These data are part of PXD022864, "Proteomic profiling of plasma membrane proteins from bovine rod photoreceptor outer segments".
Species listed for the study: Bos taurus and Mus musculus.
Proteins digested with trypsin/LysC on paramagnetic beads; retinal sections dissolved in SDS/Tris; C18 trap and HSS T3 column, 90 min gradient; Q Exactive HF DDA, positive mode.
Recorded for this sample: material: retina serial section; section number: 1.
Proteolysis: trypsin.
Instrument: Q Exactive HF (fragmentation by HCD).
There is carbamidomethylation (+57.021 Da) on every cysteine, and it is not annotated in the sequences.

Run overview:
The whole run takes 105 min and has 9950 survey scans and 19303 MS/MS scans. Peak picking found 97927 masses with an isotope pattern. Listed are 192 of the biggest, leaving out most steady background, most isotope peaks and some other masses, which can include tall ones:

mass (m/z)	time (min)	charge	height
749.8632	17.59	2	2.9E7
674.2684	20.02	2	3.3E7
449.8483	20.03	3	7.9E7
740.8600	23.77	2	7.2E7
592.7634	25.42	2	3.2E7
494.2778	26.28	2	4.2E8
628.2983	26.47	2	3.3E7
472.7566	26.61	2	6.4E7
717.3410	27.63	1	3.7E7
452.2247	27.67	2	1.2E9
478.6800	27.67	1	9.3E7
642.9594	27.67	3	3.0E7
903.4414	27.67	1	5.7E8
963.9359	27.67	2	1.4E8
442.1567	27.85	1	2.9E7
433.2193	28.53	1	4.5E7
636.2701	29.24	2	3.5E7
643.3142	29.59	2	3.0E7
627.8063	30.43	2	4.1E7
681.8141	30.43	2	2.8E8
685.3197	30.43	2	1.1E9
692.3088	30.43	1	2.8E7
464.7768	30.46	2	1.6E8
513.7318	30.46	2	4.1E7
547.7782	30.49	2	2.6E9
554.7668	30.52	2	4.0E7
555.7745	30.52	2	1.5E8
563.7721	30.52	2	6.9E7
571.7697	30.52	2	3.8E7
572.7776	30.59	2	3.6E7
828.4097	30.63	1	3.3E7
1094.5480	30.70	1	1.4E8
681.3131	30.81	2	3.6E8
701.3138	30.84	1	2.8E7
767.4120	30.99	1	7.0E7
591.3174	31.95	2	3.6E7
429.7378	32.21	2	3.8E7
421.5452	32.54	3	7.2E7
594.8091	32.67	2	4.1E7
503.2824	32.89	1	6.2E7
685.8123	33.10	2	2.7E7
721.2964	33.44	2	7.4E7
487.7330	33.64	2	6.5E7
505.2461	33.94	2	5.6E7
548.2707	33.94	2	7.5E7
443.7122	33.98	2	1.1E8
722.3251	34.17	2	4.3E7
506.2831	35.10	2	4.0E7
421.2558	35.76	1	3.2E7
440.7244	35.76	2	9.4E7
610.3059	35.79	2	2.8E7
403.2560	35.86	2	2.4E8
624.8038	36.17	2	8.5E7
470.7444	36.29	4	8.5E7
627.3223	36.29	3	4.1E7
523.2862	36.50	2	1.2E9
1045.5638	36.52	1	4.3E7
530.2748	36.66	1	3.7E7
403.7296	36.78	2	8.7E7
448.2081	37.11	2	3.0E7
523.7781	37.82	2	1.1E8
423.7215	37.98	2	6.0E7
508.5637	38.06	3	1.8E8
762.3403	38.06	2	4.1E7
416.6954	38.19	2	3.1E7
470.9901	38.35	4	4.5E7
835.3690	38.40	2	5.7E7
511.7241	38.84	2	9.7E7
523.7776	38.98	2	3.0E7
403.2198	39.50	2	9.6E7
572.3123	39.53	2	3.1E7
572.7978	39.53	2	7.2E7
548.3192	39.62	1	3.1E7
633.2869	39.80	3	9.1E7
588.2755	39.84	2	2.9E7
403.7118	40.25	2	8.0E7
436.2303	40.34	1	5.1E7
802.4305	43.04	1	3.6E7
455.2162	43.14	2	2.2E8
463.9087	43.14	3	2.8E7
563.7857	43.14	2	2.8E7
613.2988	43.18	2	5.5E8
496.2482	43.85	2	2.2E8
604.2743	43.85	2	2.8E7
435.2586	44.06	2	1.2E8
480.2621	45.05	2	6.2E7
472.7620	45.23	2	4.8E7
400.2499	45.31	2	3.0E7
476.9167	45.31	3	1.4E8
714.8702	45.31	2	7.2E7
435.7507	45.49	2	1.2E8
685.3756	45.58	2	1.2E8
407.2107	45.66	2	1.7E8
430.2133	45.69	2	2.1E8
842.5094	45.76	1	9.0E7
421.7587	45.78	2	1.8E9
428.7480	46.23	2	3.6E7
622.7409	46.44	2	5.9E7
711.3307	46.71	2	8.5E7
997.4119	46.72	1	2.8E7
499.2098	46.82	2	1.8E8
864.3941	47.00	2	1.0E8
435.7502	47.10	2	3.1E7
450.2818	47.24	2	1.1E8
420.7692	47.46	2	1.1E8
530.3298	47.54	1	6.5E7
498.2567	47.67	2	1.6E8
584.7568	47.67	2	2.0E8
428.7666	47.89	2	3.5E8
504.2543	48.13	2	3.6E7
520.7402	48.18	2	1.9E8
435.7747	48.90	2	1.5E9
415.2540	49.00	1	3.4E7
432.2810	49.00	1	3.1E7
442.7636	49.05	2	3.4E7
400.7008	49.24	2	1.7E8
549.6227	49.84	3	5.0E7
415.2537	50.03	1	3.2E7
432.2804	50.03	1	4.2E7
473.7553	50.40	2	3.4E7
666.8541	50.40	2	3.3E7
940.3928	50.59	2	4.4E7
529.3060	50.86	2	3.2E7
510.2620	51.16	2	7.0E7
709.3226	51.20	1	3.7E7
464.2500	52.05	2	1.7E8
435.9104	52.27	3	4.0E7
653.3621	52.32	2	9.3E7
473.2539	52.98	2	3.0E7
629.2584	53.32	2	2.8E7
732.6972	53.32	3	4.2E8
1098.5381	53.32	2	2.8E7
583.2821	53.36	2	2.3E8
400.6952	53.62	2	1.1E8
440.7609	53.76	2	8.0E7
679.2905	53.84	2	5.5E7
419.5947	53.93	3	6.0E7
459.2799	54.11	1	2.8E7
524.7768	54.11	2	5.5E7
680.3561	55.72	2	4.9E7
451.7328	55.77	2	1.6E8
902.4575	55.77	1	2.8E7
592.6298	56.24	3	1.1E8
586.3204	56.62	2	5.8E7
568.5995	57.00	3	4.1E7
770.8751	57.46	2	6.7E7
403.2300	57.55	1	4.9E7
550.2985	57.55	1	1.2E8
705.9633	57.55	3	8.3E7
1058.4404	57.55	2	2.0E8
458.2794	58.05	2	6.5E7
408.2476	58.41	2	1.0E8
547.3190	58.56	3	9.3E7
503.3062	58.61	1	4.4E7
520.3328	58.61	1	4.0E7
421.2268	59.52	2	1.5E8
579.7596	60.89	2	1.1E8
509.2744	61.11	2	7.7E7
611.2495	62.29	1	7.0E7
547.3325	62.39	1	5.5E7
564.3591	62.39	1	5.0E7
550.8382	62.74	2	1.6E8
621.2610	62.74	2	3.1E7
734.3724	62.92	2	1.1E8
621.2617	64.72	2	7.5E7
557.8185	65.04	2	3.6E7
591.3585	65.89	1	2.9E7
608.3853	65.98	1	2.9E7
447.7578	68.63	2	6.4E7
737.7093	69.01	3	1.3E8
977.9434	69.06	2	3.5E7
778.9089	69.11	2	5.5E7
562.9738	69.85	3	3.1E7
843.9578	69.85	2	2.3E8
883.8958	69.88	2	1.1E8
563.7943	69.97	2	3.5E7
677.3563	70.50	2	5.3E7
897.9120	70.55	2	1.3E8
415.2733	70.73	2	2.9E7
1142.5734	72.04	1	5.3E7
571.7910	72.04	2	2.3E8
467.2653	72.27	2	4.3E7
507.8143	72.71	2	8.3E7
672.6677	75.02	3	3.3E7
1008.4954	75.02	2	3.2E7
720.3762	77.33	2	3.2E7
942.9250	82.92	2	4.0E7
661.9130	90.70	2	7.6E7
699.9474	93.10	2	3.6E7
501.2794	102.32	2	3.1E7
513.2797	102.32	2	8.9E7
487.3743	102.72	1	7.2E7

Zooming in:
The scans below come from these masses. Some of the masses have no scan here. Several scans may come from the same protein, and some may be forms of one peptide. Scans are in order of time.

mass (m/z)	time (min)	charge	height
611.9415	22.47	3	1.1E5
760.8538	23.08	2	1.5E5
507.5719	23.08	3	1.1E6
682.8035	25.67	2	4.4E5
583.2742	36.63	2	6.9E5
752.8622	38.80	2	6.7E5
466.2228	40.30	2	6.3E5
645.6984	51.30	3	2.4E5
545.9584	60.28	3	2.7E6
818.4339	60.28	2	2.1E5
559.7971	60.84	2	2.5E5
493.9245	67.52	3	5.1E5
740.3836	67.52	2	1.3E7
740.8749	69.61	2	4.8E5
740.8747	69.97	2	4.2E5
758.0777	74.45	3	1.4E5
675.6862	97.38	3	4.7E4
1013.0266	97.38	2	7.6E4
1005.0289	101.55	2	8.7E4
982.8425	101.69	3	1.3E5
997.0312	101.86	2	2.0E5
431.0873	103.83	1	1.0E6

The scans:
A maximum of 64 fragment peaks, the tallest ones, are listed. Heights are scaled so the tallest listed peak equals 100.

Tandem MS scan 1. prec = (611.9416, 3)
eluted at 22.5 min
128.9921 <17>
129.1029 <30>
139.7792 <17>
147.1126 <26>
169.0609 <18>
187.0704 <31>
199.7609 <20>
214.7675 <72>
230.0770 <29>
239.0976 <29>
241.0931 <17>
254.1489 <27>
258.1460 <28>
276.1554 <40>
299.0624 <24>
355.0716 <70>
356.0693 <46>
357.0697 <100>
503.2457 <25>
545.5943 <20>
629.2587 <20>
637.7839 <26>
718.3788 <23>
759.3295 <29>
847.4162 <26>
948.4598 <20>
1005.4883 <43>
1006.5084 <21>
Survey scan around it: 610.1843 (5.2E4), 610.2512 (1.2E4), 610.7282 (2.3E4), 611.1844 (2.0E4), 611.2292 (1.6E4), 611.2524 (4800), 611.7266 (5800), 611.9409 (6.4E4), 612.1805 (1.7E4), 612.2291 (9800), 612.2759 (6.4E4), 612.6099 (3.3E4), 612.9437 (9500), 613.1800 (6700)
Possible peptides:
1. EGLQDNGDGTENAKEEK | 0.90
From: Solute carrier organic anion transporter family member 1A4 (Slco1a4, Q9EP96) (or a close relative)
Peaks accounted for:
147.1126  y1
276.1554  y2
718.3788  y6
847.4162  y7
948.4598  y8
1005.4883  y9
503.2457  y9++
187.0704  b2
129.1029  y1-H2O
258.1460  y2-H2O
637.7839  y12-NH3++
759.3295  y14-NH3++
169.0609  b2-H2O
230.0770  int(GDG)

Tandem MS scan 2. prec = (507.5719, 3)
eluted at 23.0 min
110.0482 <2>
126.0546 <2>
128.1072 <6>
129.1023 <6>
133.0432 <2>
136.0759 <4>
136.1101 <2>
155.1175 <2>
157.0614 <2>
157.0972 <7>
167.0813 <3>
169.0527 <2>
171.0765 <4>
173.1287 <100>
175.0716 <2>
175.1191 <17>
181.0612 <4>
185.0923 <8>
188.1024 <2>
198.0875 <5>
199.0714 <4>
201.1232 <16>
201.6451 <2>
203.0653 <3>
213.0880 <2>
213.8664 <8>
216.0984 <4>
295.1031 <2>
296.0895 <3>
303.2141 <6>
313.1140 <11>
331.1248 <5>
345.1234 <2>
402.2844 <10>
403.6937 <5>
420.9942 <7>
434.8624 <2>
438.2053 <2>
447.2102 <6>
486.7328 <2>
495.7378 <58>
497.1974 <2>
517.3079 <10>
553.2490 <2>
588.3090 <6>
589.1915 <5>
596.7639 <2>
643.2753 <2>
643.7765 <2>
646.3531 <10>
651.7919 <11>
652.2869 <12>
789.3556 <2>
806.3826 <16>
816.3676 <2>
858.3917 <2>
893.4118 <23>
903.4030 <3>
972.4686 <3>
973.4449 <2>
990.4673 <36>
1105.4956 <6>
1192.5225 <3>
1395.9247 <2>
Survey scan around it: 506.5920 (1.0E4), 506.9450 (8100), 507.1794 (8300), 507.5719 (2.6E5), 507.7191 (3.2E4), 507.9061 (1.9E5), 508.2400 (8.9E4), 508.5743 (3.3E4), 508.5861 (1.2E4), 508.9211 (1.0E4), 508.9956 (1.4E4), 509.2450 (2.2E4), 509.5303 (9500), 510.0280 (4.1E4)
Possible peptides:
1. TVQSDPSCEDVKR | 0.99
From: Isoform 2 of ADP-ribosylation factor-like protein 6 (Arl6, O88848-2)
Peaks accounted for:
175.1191  y1
303.2141  y2
402.2844  y3
201.6451  y3++
517.3079  y4
646.3531  y5
806.3826  y6
403.6937  y6++
893.4118  y7
447.2102  y7++
990.4673  y8
495.7378  y8++
1105.4956  y9
553.2490  y9++
1192.5225  y10
596.7639  y10++
201.1232  b2
789.3556  y6-NH3
438.2053  y7-H2O++
973.4449  y8-NH3
486.7328  y8-H2O++
651.7919  y11-H2O++
652.2869  y11-NH3++
173.1287  a2
157.0972  int(PS-CO)
167.0813  int(PS-H2O)
175.0716  int(SD-CO)
185.0923  int(PS)
188.1024  int(QS-CO)
198.0875  int(QS-H2O)
203.0653  int(SD)
213.0880  int(DP)
216.0984  int(QS)
313.1140  int(QSD-H2O)
331.1248  int(QSD)
345.1234  int(PSC)
589.1915  int(PSCED)
133.0432  imm(C(cam))

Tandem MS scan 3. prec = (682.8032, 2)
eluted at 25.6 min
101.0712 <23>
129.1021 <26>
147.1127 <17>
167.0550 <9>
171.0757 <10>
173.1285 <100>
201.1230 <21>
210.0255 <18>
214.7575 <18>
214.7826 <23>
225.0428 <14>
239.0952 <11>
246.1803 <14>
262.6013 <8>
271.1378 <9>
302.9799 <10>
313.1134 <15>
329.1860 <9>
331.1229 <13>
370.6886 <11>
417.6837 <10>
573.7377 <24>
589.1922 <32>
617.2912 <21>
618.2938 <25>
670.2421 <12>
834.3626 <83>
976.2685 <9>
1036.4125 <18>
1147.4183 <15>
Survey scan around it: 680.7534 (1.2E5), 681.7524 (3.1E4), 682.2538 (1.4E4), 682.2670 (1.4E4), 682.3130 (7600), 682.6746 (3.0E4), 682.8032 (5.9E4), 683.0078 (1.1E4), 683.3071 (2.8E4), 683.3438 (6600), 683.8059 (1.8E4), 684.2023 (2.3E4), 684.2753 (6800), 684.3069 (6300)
Compared with scan 2, the neutral mass is about 156.10 Da lighter. Shared peaks include scan 2's b2. Shifted by that mass, divided by the ion's charge: scan 2's y2 to 147.1127 (y1 here), y3 to 246.1803 (y2 here), y8 to 834.3626 (y7 here), y8++ to 417.6837 (y7++ here), y10 to 1036.4125 (y9 here).
Possible peptides:
1. TVQSDPSCEDVK | 0.90
From: Isoform 2 of ADP-ribosylation factor-like protein 6 (Arl6, O88848-2)
Peaks accounted for:
147.1127  y1
246.1803  y2
834.3626  y7
417.6837  y7++
1036.4125  y9
201.1230  b2
329.1860  b3
129.1021  y1-H2O
573.7377  y10-H2O++
173.1285  a2
313.1134  int(QSD-H2O)
331.1229  int(QSD)
589.1922  int(PSCED)
101.0712  imm(Q)

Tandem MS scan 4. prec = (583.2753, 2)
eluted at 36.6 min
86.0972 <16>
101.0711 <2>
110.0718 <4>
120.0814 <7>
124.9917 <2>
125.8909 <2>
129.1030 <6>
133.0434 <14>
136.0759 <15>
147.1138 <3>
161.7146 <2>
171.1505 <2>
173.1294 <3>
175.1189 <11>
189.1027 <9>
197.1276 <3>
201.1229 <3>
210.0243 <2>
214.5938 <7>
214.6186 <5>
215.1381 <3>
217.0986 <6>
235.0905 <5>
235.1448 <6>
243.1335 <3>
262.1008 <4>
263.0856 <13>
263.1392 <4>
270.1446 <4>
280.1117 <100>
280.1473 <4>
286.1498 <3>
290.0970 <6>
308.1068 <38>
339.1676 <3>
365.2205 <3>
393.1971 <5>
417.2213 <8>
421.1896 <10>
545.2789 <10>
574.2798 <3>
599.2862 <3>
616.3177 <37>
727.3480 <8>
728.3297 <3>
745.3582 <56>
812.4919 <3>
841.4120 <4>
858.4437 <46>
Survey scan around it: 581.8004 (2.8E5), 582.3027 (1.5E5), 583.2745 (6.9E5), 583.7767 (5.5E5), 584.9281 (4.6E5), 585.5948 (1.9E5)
Possible peptides:
1. CFIEAQNQR | 0.99
From: Tumor necrosis factor alpha-induced protein 3 (Tnfaip3, Q60769)
Peaks accounted for:
175.1189  y1
417.2213  y3
545.2789  y4
616.3177  y5
745.3582  y6
858.4437  y7
308.1068  b2
421.1896  b3
286.1498  y2-NH3
599.2862  y5-NH3
727.3480  y6-H2O
728.3297  y6-NH3
841.4120  y7-NH3
290.0970  b2-H2O
133.0434  a1
280.1117  a2
393.1971  a3
215.1381  int(IE-CO)
243.1335  int(IE)
86.0972  imm(L/I)
101.0711  imm(Q)
120.0814  imm(F)

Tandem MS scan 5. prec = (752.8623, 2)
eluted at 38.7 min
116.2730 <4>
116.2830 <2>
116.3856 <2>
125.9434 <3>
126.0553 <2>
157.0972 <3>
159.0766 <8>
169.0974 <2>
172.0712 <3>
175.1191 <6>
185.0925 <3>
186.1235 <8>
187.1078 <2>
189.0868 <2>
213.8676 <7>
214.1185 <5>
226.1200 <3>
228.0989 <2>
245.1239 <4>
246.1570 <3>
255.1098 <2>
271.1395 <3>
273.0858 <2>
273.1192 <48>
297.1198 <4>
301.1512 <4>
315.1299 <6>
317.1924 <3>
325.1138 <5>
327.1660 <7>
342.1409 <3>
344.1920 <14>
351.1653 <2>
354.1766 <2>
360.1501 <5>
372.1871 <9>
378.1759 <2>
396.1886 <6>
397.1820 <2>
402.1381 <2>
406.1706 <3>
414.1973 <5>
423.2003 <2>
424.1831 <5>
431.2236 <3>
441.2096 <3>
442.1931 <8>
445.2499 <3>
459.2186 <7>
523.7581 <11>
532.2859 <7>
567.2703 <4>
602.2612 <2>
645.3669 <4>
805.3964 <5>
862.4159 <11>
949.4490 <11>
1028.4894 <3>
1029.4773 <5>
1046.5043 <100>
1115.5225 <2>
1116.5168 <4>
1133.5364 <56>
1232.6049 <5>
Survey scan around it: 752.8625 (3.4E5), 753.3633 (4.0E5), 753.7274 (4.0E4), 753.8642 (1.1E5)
Possible peptides:
1. TGNVSPSGCLSQAAR | 0.99
From: Tumor necrosis factor alpha-induced protein 3 (Tnfaip3, Q60769)
Peaks accounted for:
175.1191  y1
246.1570  y2
317.1924  y3
445.2499  y4
532.2859  y5
645.3669  y6
805.3964  y7
862.4159  y8
949.4490  y9
1046.5043  y10
523.7581  y10++
1133.5364  y11
567.2703  y11++
1232.6049  y12
159.0766  b2
273.1192  b3
372.1871  b4
459.2186  b5
423.2003  y8-NH3++
1028.4894  y10-H2O
1029.4773  y10-NH3
1115.5225  y11-H2O
1116.5168  y11-NH3
255.1098  b3-H2O
354.1766  b4-H2O
441.2096  b5-H2O
442.1931  b5-NH3
245.1239  a3
344.1920  a4
431.2236  a5
157.0972  int(SP-CO)
169.0974  int(VS-H2O)
172.0712  int(GN)
185.0925  int(SP)
186.1235  int(NV-CO)
187.1078  int(VS)
214.1185  int(NV)
271.1395  int(GNV)
301.1512  int(NVS)
602.2612  int(PSGCLS)

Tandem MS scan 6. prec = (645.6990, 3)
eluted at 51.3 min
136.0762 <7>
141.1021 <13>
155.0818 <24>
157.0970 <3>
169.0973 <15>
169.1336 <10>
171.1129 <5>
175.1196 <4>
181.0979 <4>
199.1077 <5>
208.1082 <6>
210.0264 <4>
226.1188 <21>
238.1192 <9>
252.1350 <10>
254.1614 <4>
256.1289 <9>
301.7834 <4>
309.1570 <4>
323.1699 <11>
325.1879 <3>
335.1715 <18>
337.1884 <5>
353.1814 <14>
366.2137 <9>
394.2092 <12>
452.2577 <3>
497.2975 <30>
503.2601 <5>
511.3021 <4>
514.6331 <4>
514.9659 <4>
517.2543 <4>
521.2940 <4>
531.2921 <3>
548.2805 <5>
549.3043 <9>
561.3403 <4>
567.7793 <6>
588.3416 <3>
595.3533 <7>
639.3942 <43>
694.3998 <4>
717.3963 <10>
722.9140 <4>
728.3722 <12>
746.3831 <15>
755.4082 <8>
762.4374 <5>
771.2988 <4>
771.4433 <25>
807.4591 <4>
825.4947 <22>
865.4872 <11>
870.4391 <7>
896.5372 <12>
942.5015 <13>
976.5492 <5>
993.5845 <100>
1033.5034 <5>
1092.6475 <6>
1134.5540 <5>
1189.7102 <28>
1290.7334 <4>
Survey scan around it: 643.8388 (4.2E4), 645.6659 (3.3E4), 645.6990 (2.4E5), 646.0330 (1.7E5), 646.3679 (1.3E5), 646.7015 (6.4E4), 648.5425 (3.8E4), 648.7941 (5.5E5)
Possible peptides:
1. GPAPAPGPTPVPASVPRPAAK | 0.98
From: Beta-crystallin B1 (Crybb1, Q9WVJ5)
Peaks accounted for:
639.3942  y6
825.4947  y8
896.5372  y9
993.5845  y10
497.2975  y10++
1092.6475  y11
1189.7102  y12
595.3533  y12++
1290.7334  y13
694.3998  y14++
722.9140  y15++
771.4433  y16++
155.0818  b2
226.1188  b3
323.1699  b4
394.2092  b5
548.2805  b7
746.3831  b9
942.5015  b11
976.5492  y10-NH3
762.4374  y16-H2O++
208.1082  b3-H2O
728.3722  b9-H2O
366.2137  a5
141.1021  int(PA-CO)
169.0973  int(PA)
171.1129  int(PT-CO)
181.0979  int(PT-H2O)
199.1077  int(PT)
238.1192  int(GPT-H2O)
252.1350  int(PGP)
254.1614  int(PR)
256.1289  int(GPT)
337.1884  int(PAPA)
353.1814  int(PGPT)
549.3043  int(PGPTPV)

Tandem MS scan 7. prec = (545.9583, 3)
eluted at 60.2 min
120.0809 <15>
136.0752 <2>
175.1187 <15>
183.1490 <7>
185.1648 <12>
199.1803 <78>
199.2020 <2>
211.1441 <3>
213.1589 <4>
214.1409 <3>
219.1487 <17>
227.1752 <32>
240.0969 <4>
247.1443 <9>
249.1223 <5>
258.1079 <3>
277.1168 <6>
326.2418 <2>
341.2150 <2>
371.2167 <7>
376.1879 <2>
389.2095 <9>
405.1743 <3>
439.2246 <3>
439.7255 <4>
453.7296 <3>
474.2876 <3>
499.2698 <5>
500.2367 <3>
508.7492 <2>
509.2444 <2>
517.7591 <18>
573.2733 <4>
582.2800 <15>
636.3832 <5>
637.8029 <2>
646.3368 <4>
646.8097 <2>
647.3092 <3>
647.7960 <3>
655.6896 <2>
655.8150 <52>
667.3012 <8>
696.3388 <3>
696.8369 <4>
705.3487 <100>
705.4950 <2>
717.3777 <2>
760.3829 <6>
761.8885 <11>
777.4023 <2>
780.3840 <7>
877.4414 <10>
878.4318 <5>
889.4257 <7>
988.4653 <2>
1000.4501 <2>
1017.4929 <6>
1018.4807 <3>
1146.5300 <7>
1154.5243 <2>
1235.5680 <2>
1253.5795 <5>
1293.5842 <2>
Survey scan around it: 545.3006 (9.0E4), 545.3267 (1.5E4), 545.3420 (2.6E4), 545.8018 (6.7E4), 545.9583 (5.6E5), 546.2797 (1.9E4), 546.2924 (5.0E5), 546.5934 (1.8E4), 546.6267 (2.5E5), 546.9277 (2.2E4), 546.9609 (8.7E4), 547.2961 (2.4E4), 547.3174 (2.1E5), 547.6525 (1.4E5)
Possible peptides:
1. LIVFEQENFQGRR | 0.99
From: Beta-crystallin B1 (Crybb1, Q9WVJ5)
Peaks accounted for:
175.1187  y1
389.2095  y6++
453.7296  y7++
517.7591  y8++
582.2800  y9++
655.8150  y10++
705.3487  y11++
761.8885  y12++
227.1752  b2
326.2418  b3
371.2167  y3-NH3
499.2698  y4-NH3
646.3368  y5-NH3
760.3829  y6-NH3
889.4257  y7-NH3
1017.4929  y8-NH3
508.7492  y8-H2O++
509.2444  y8-NH3++
1146.5300  y9-NH3
573.2733  y9-H2O++
1293.5842  y10-NH3
646.8097  y10-H2O++
696.3388  y11-H2O++
696.8369  y11-NH3++
199.1803  a2
185.1648  int(IV-CO)
213.1589  int(IV)
219.1487  int(VF-CO)
240.0969  int(EQ-H2O)
247.1443  int(VF)
249.1223  int(FE-CO)
258.1079  int(EQ)
277.1168  int(FE)
376.1879  int(VFE)
405.1743  int(FEQ)
120.0809  imm(F)
647.3092  y10-H2O++ isotope

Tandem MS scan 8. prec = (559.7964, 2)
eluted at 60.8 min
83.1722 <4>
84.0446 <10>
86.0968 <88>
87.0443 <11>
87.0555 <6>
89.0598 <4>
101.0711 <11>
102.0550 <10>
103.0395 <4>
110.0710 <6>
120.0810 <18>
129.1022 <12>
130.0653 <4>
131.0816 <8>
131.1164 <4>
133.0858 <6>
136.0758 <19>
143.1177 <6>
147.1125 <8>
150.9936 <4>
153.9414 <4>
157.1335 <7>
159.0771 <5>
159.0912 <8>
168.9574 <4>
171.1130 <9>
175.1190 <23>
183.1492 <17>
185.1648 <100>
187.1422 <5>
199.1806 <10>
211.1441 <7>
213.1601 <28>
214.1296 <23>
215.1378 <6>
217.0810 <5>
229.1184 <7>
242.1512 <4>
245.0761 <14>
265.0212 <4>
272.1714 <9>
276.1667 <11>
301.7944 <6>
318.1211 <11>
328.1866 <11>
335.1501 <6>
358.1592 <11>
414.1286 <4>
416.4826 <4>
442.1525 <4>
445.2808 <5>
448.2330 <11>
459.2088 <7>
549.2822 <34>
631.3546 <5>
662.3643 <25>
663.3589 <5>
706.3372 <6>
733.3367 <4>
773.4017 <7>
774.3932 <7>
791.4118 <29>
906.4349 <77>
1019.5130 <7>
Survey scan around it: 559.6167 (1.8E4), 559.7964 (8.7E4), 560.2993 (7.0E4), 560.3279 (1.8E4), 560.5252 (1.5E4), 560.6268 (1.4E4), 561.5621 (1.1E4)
Possible peptides:
1. VLDEITLCR | 0.50
2. VLDELTLCR | 0.50
From: Keratin, type I cytoskeletal 27 (Krt27, Q9Z320) (or a close relative), a common contaminant
Peaks accounted for (best match):
175.1190  y1
335.1501  y2
448.2330  y3
549.2822  y4
662.3643  y5
791.4118  y6
906.4349  y7
1019.5130  y8
213.1601  b2
328.1866  b3
318.1211  y2-NH3
773.4017  y6-H2O
185.1648  a2
187.1422  int(IT-CO)
215.1378  int(IT)
217.0810  int(DE-CO)
229.1184  int(LD)
245.0761  int(DE)
358.1592  int(LDE)
459.2088  int(DEIT)
84.0446  imm(E-H2O)
86.0968  imm(L/I)
102.0550  imm(E)

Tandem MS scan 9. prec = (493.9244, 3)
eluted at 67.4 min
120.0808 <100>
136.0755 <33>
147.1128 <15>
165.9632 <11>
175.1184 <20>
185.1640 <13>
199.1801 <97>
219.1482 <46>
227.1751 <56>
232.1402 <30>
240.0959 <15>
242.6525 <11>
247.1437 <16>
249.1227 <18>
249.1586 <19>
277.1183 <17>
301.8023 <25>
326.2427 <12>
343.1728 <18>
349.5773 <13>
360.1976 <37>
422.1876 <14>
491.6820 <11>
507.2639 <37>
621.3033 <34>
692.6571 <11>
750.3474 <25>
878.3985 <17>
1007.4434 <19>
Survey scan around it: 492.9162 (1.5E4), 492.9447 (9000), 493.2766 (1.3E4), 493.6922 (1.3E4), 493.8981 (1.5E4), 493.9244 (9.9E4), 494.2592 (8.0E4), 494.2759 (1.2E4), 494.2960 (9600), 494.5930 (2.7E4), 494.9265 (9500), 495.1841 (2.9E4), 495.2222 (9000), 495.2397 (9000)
Compared with scan 7, this peptide measures about 156.10 Da lighter. Recurring here: scan 7's b2, b3 and y1.
Possible peptides:
1. LIVFEQENFQGR | 0.99
From: Beta-crystallin B1 (Crybb1, Q9WVJ5)
Peaks accounted for:
175.1184  y1
232.1402  y2
360.1976  y3
507.2639  y4
621.3033  y5
750.3474  y6
878.3985  y7
1007.4434  y8
227.1751  b2
326.2427  b3
343.1728  y3-NH3
199.1801  a2
219.1482  int(VF-CO)
247.1437  int(VF)
249.1227  int(FE-CO)
277.1183  int(FE)
120.0808  imm(F)

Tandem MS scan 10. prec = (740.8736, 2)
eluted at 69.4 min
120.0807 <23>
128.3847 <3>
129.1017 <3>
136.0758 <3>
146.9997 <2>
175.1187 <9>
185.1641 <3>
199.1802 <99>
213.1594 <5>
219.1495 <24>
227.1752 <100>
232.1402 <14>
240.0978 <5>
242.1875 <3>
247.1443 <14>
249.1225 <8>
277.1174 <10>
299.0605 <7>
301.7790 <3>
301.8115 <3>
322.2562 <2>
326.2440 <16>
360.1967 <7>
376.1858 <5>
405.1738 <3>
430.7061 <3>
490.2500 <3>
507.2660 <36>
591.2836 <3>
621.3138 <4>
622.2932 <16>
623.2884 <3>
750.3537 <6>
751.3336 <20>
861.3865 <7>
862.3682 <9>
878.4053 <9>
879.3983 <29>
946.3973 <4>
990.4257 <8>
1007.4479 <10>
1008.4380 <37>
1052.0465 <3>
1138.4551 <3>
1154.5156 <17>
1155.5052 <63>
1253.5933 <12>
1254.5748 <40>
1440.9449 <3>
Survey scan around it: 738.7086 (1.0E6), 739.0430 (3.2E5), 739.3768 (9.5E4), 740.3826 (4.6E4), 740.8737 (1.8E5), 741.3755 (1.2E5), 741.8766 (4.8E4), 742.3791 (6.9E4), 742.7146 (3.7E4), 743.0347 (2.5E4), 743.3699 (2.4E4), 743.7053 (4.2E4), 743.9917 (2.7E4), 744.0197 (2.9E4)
Compared with scan 9, this peptide measures about 0.98 Da heavier. Shared peaks include scan 9's b2, b3, y1, y2, y3 and y4. Moved by the same mass: that scan's y5 to 622.2932, y6 to 751.3336, y7 to 879.3983, y8 to 1008.4380.
Possible peptides:
1. LIVFEQEN(+0.98)FQGR | 0.99
From: Beta-crystallin B1 (Crybb1, Q9WVJ5)
Peaks accounted for:
175.1187  y1
232.1402  y2
360.1967  y3
507.2660  y4
622.2932  y5
751.3336  y6
879.3983  y7
1008.4380  y8
1155.5052  y9
1254.5748  y10
227.1752  b2
326.2440  b3
861.3865  y7-H2O
862.3682  y7-NH3
990.4257  y8-H2O
199.1802  a2
185.1641  int(IV-CO)
213.1594  int(IV)
219.1495  int(VF-CO)
247.1443  int(VF)
249.1225  int(FE-CO)
277.1174  int(FE)
376.1858  int(VFE)
405.1738  int(FEQ)
120.0807  imm(F)

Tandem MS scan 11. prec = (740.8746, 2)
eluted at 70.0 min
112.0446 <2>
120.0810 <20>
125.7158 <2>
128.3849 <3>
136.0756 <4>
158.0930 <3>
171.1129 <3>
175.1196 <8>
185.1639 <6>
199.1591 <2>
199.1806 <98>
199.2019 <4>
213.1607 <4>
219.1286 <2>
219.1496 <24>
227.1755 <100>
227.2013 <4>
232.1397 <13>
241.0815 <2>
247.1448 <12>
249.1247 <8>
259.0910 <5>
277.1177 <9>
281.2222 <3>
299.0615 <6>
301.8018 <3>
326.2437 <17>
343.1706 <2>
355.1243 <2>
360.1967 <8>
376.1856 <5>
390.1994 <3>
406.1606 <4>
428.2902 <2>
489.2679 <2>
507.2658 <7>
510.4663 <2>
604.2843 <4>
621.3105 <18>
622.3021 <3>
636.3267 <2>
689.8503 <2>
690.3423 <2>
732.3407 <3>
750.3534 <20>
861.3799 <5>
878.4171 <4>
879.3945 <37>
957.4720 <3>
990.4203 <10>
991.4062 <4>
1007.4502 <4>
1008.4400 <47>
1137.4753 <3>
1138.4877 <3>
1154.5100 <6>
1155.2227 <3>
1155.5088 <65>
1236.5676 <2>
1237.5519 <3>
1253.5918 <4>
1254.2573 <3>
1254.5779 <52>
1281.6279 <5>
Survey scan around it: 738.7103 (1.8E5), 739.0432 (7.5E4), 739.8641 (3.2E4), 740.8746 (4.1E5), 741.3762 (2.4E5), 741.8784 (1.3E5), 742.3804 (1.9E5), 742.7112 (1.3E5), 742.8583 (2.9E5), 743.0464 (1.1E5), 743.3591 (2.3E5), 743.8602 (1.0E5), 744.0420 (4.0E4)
The same precursor as scan 10. A modification may sit on another residue here, which would move the fragments between the two sites. Shared peaks include that scan's y1, y2, y3, y4, y7, y8, y9 and y10.
Possible peptides:
1. LIVFEQ(+0.98)ENFQGR | 0.99
From: Beta-crystallin B1 (Crybb1, Q9WVJ5)
Peaks accounted for:
175.1196  y1
232.1397  y2
360.1967  y3
507.2658  y4
621.3105  y5
750.3534  y6
879.3945  y7
1008.4400  y8
1155.5088  y9
1254.5779  y10
227.1755  b2
326.2437  b3
158.0930  y1-NH3
343.1706  y3-NH3
604.2843  y5-NH3
732.3407  y6-H2O
861.3799  y7-H2O
990.4203  y8-H2O
991.4062  y8-NH3
1138.4877  y9-NH3
1236.5676  y10-H2O
1237.5519  y10-NH3
199.1806  a2
185.1639  int(IV-CO)
213.1607  int(IV)
219.1496  int(VF-CO)
241.0815  int(EQ(+0.98)-H2O)
247.1448  int(VF)
249.1247  int(FE-CO)
259.0910  int(EQ(+0.98))
277.1177  int(FE)
376.1856  int(VFE)
406.1606  int(FEQ(+0.98))
489.2679  int(IVFE)
120.0810  imm(F)

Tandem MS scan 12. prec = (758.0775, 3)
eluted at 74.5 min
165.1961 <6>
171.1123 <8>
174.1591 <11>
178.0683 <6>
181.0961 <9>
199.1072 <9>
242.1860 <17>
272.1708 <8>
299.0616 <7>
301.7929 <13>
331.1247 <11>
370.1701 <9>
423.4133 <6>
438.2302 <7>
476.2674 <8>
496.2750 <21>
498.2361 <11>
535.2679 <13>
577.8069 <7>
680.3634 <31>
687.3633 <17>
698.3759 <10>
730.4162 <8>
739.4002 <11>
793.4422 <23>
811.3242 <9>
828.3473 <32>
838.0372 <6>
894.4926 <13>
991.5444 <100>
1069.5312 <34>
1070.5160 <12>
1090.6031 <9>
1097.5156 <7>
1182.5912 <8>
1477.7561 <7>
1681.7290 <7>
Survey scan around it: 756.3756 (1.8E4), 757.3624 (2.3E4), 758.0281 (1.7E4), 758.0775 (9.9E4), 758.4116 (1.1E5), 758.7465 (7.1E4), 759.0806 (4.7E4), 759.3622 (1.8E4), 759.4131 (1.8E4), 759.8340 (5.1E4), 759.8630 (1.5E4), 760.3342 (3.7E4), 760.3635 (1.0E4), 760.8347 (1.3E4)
Possible peptides:
1. LKPSNAQSQDIVPTIGFSIEK | 0.90
From: ADP-ribosylation factor-like protein 6 (Arl6, O88848)
Peaks accounted for:
476.2674  y4
680.3634  y6
793.4422  y7
894.4926  y8
991.5444  y9
496.2750  y9++
1090.6031  y10
242.1860  b2
739.4002  b7
1069.5312  b10
535.2679  b10++
1182.5912  b11
171.1123  int(IG)
181.0961  int(PT-H2O)
199.1072  int(PT)
331.1247  int(SQD)
370.1701  int(PSNA)

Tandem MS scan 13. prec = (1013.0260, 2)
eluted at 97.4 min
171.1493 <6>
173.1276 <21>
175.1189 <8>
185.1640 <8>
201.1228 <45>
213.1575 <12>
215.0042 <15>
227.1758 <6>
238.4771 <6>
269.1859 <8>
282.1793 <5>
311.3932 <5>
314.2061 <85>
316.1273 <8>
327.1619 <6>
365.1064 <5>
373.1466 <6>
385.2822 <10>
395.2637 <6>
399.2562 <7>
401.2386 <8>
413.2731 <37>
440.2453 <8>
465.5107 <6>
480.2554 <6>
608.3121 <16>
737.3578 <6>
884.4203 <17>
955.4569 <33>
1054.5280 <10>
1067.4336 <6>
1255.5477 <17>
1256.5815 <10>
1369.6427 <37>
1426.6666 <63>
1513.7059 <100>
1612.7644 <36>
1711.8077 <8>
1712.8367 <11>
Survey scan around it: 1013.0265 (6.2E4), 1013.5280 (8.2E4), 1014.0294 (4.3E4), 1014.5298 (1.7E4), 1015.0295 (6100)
Possible peptides:
1. SLIVVSGPW(+31.99)VAFEQSAFR | 0.90
From: Beta-crystallin B1 (Crybb1, Q9WVJ5)
Peaks accounted for:
175.1189  y1
480.2554  y4
608.3121  y5
737.3578  y6
884.4203  y7
955.4569  y8
1054.5280  y9
1369.6427  y11
1426.6666  y12
1513.7059  y13
1612.7644  y14
201.1228  b2
314.2061  b3
413.2731  b4
395.2637  b4-H2O
173.1276  a2
385.2822  a4
185.1640  int(IV-CO)
213.1575  int(IV)
227.1758  int(LI)
316.1273  int(PW(+31.99))
373.1466  int(GPW(+31.99))
399.2562  int(IVVS)

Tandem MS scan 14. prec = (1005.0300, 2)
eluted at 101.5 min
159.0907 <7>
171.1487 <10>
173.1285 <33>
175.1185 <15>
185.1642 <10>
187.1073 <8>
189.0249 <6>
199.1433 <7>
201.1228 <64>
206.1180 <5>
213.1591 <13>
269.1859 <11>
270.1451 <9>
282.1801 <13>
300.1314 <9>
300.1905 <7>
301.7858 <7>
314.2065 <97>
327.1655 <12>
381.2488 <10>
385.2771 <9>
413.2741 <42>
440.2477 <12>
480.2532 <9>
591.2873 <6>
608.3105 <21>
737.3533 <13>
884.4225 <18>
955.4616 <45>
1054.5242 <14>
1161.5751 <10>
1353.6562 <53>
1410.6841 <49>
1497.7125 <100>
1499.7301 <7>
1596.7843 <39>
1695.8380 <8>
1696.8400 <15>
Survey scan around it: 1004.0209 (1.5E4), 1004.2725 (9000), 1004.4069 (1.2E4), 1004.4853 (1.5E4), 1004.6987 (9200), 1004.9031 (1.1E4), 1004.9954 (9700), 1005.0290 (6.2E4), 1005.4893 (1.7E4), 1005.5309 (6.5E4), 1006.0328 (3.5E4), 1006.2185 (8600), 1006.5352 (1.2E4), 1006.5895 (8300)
Against scan 13, the neutral mass is about 15.99 Da lighter. The peaks in common include scan 13's b4, y1, y4, y5, y6, y7, y8 and y9. Moved by the same mass: scan 13's y11 to 1353.6562, y12 to 1410.6841, y13 to 1497.7125, y14 to 1596.7843.
Possible peptides:
1. SLIVVSGPW(+15.99)VAFEQSAFR | 0.55
2. SLIVVSGP(+15.99)WVAFEQSAFR | 0.15
3. other | 0.30
From: Beta-crystallin B1 (Crybb1, Q9WVJ5), if the peptide is right
Peaks accounted for (best match):
175.1185  y1
480.2532  y4
608.3105  y5
737.3533  y6
884.4225  y7
955.4616  y8
1054.5242  y9
1353.6562  y11
1410.6841  y12
1497.7125  y13
1596.7843  y14
1695.8380  y15
201.1228  b2
314.2065  b3
413.2741  b4
591.2873  y5-NH3
173.1285  a2
385.2771  a4
171.1487  int(VV-CO)
185.1642  int(IV-CO)
187.1073  int(VS)
199.1433  int(VV)
213.1591  int(IV)
300.1314  int(PW(+15.99))
159.0907  imm(W)
1696.8400  y15 isotope

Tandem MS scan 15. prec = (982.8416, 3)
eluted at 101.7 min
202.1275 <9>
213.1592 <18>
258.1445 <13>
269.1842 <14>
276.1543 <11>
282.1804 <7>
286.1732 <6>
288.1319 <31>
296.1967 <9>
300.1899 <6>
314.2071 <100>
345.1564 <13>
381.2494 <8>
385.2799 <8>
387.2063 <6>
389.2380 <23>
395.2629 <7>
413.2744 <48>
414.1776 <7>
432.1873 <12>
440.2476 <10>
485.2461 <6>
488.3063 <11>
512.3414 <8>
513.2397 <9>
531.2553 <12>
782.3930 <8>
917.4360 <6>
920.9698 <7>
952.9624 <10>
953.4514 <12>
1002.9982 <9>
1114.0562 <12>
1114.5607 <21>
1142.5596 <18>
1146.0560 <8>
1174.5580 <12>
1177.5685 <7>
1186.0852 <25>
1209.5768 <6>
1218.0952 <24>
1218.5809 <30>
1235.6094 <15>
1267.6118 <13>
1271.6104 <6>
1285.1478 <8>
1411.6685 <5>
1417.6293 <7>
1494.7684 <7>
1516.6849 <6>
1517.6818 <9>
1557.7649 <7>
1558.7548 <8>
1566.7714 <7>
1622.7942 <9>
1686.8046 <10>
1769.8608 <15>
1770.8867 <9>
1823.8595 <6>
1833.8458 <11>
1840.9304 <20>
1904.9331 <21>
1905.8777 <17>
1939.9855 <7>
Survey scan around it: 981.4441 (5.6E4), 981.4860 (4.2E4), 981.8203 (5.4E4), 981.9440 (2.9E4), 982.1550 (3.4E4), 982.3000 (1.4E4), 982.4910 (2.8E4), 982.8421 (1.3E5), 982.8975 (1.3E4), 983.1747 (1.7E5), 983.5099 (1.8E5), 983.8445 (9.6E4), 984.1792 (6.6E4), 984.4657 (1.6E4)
Possible peptides:
1. SLIVVSGPW(+3.99)VAFEQSAFRGEM(+15.99)FVLEK | 0.40
2. other | 0.60
From: Beta-crystallin B1 (Crybb1, Q9WVJ5), if the peptide is right
Peaks accounted for:
276.1543  y2
389.2380  y3
488.3063  y4
1557.7649  y13
1686.8046  y14
917.4360  y15++
1904.9331  y16
952.9624  y16++
1146.0560  y19++
1174.5580  y20++
1218.0952  y21++
1267.6118  y22++
314.2071  b3
413.2744  b4
512.3414  b5
258.1445  y2-H2O
1939.9855  y17-CH4SO
1114.0562  y19-CH4SO++
1186.0852  y21-CH4SO++
1209.5768  y21-NH3++
296.1967  b3-H2O
395.2629  b4-H2O
385.2799  a4
213.1592  int(IV)
286.1732  int(VVS)
288.1319  int(PW(+3.99))
345.1564  int(GPW(+3.99))
432.1873  int(SGPW(+3.99))
1114.5607  y19-CH4SO++ isotope

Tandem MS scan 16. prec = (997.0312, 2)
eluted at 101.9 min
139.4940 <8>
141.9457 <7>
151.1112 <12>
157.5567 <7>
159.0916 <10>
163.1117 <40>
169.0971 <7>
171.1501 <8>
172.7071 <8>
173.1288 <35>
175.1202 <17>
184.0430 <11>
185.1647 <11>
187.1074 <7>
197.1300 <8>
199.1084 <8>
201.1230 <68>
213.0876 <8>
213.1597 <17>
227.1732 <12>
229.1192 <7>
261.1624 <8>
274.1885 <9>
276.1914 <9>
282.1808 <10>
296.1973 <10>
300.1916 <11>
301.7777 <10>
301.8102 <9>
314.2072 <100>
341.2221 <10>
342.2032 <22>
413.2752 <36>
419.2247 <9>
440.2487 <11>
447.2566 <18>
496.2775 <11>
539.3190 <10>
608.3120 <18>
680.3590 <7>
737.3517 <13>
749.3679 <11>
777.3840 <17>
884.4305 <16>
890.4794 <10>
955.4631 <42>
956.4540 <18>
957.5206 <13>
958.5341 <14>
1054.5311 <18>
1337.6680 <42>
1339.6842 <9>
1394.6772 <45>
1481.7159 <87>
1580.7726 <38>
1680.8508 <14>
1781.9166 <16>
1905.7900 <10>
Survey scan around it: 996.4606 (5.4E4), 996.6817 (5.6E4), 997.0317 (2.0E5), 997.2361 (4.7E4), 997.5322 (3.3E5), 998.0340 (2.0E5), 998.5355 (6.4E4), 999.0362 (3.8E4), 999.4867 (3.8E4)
Relative to scan 13, the neutral mass is about 31.99 Da lighter. Shared peaks include scan 13's b3, b4, y1, y5, y6, y7, y8 and y9. Shifted by that mass: scan 13's y11 to 1337.6680, y12 to 1394.6772, y13 to 1481.7159, y14 to 1580.7726.
Possible peptides:
1. SLIVVSGPWVAFEQSAFR | 0.99
From: Beta-crystallin B1 (Crybb1, Q9WVJ5)
Peaks accounted for:
175.1202  y1
608.3120  y5
737.3517  y6
884.4305  y7
955.4631  y8
1054.5311  y9
1337.6680  y11
1394.6772  y12
1481.7159  y13
1580.7726  y14
201.1230  b2
314.2072  b3
413.2752  b4
296.1973  b3-H2O
173.1288  a2
169.0971  int(VS-H2O)
185.1647  int(IV-CO)
187.1074  int(VS)
213.1597  int(IV)
227.1732  int(LI)
159.0916  imm(W)

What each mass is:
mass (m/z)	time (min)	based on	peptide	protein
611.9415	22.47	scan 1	EGLQDNGDGTENAKEEK	Slco1a4 (or a close relative)
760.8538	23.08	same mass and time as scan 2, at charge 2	TVQSDPSCEDVKR	Arl6
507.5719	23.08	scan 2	TVQSDPSCEDVKR	Arl6
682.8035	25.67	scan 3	TVQSDPSCEDVK	Arl6
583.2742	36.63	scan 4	CFIEAQNQR	Tnfaip3
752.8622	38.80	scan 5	TGNVSPSGCLSQAAR	Tnfaip3
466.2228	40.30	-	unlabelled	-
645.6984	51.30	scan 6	GPAPAPGPTPVPASVPRPAAK	Crybb1
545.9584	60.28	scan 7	LIVFEQENFQGRR	Crybb1
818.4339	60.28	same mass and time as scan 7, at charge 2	LIVFEQENFQGRR	Crybb1
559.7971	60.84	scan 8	VLDEITLCR (I or L uncertain)	Krt27 (or a close relative), a contaminant
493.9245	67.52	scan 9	LIVFEQENFQGR	Crybb1
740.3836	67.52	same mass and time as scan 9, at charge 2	LIVFEQENFQGR	Crybb1
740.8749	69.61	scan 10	LIVFEQEN(+0.98)FQGR	Crybb1
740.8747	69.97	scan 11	LIVFEQ(+0.98)ENFQGR	Crybb1
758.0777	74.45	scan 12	LKPSNAQSQDIVPTIGFSIEK	Arl6
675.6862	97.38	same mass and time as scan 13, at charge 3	SLIVVSGPW(+31.99)VAFEQSAFR	Crybb1
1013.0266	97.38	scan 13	SLIVVSGPW(+31.99)VAFEQSAFR	Crybb1
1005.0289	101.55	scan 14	SLIVVSGPW(+15.99)VAFEQSAFR (uncertain)	Crybb1, if the peptide is right
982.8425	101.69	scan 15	SLIVVSGPW(+3.99)VAFEQSAFRGEM(+15.99)FVLEK (only a guess)	Crybb1, if the peptide is right
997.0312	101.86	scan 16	SLIVVSGPWVAFEQSAFR	Crybb1
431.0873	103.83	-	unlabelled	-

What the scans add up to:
- Scans 2 and 3: 2 peptides of Isoform 2 of ADP-ribosylation factor-like protein 6 (Arl6, O88848-2). These scans cover residues 181-193 of its 193 residues.
- Scans 4 and 5: 2 peptides of Tumor necrosis factor alpha-induced protein 3 (Tnfaip3, Q60769). These scans cover residues 567-581 and 662-670 of its 775 residues.
- Scans 6, 7, 9, 10, 11, 13 and 16: 4 peptides of Beta-crystallin B1 (Crybb1, Q9WVJ5). These scans cover residues 28-48, 59-71 and 91-108 of its 250 residues. Scans 14 and 15 may belong here too.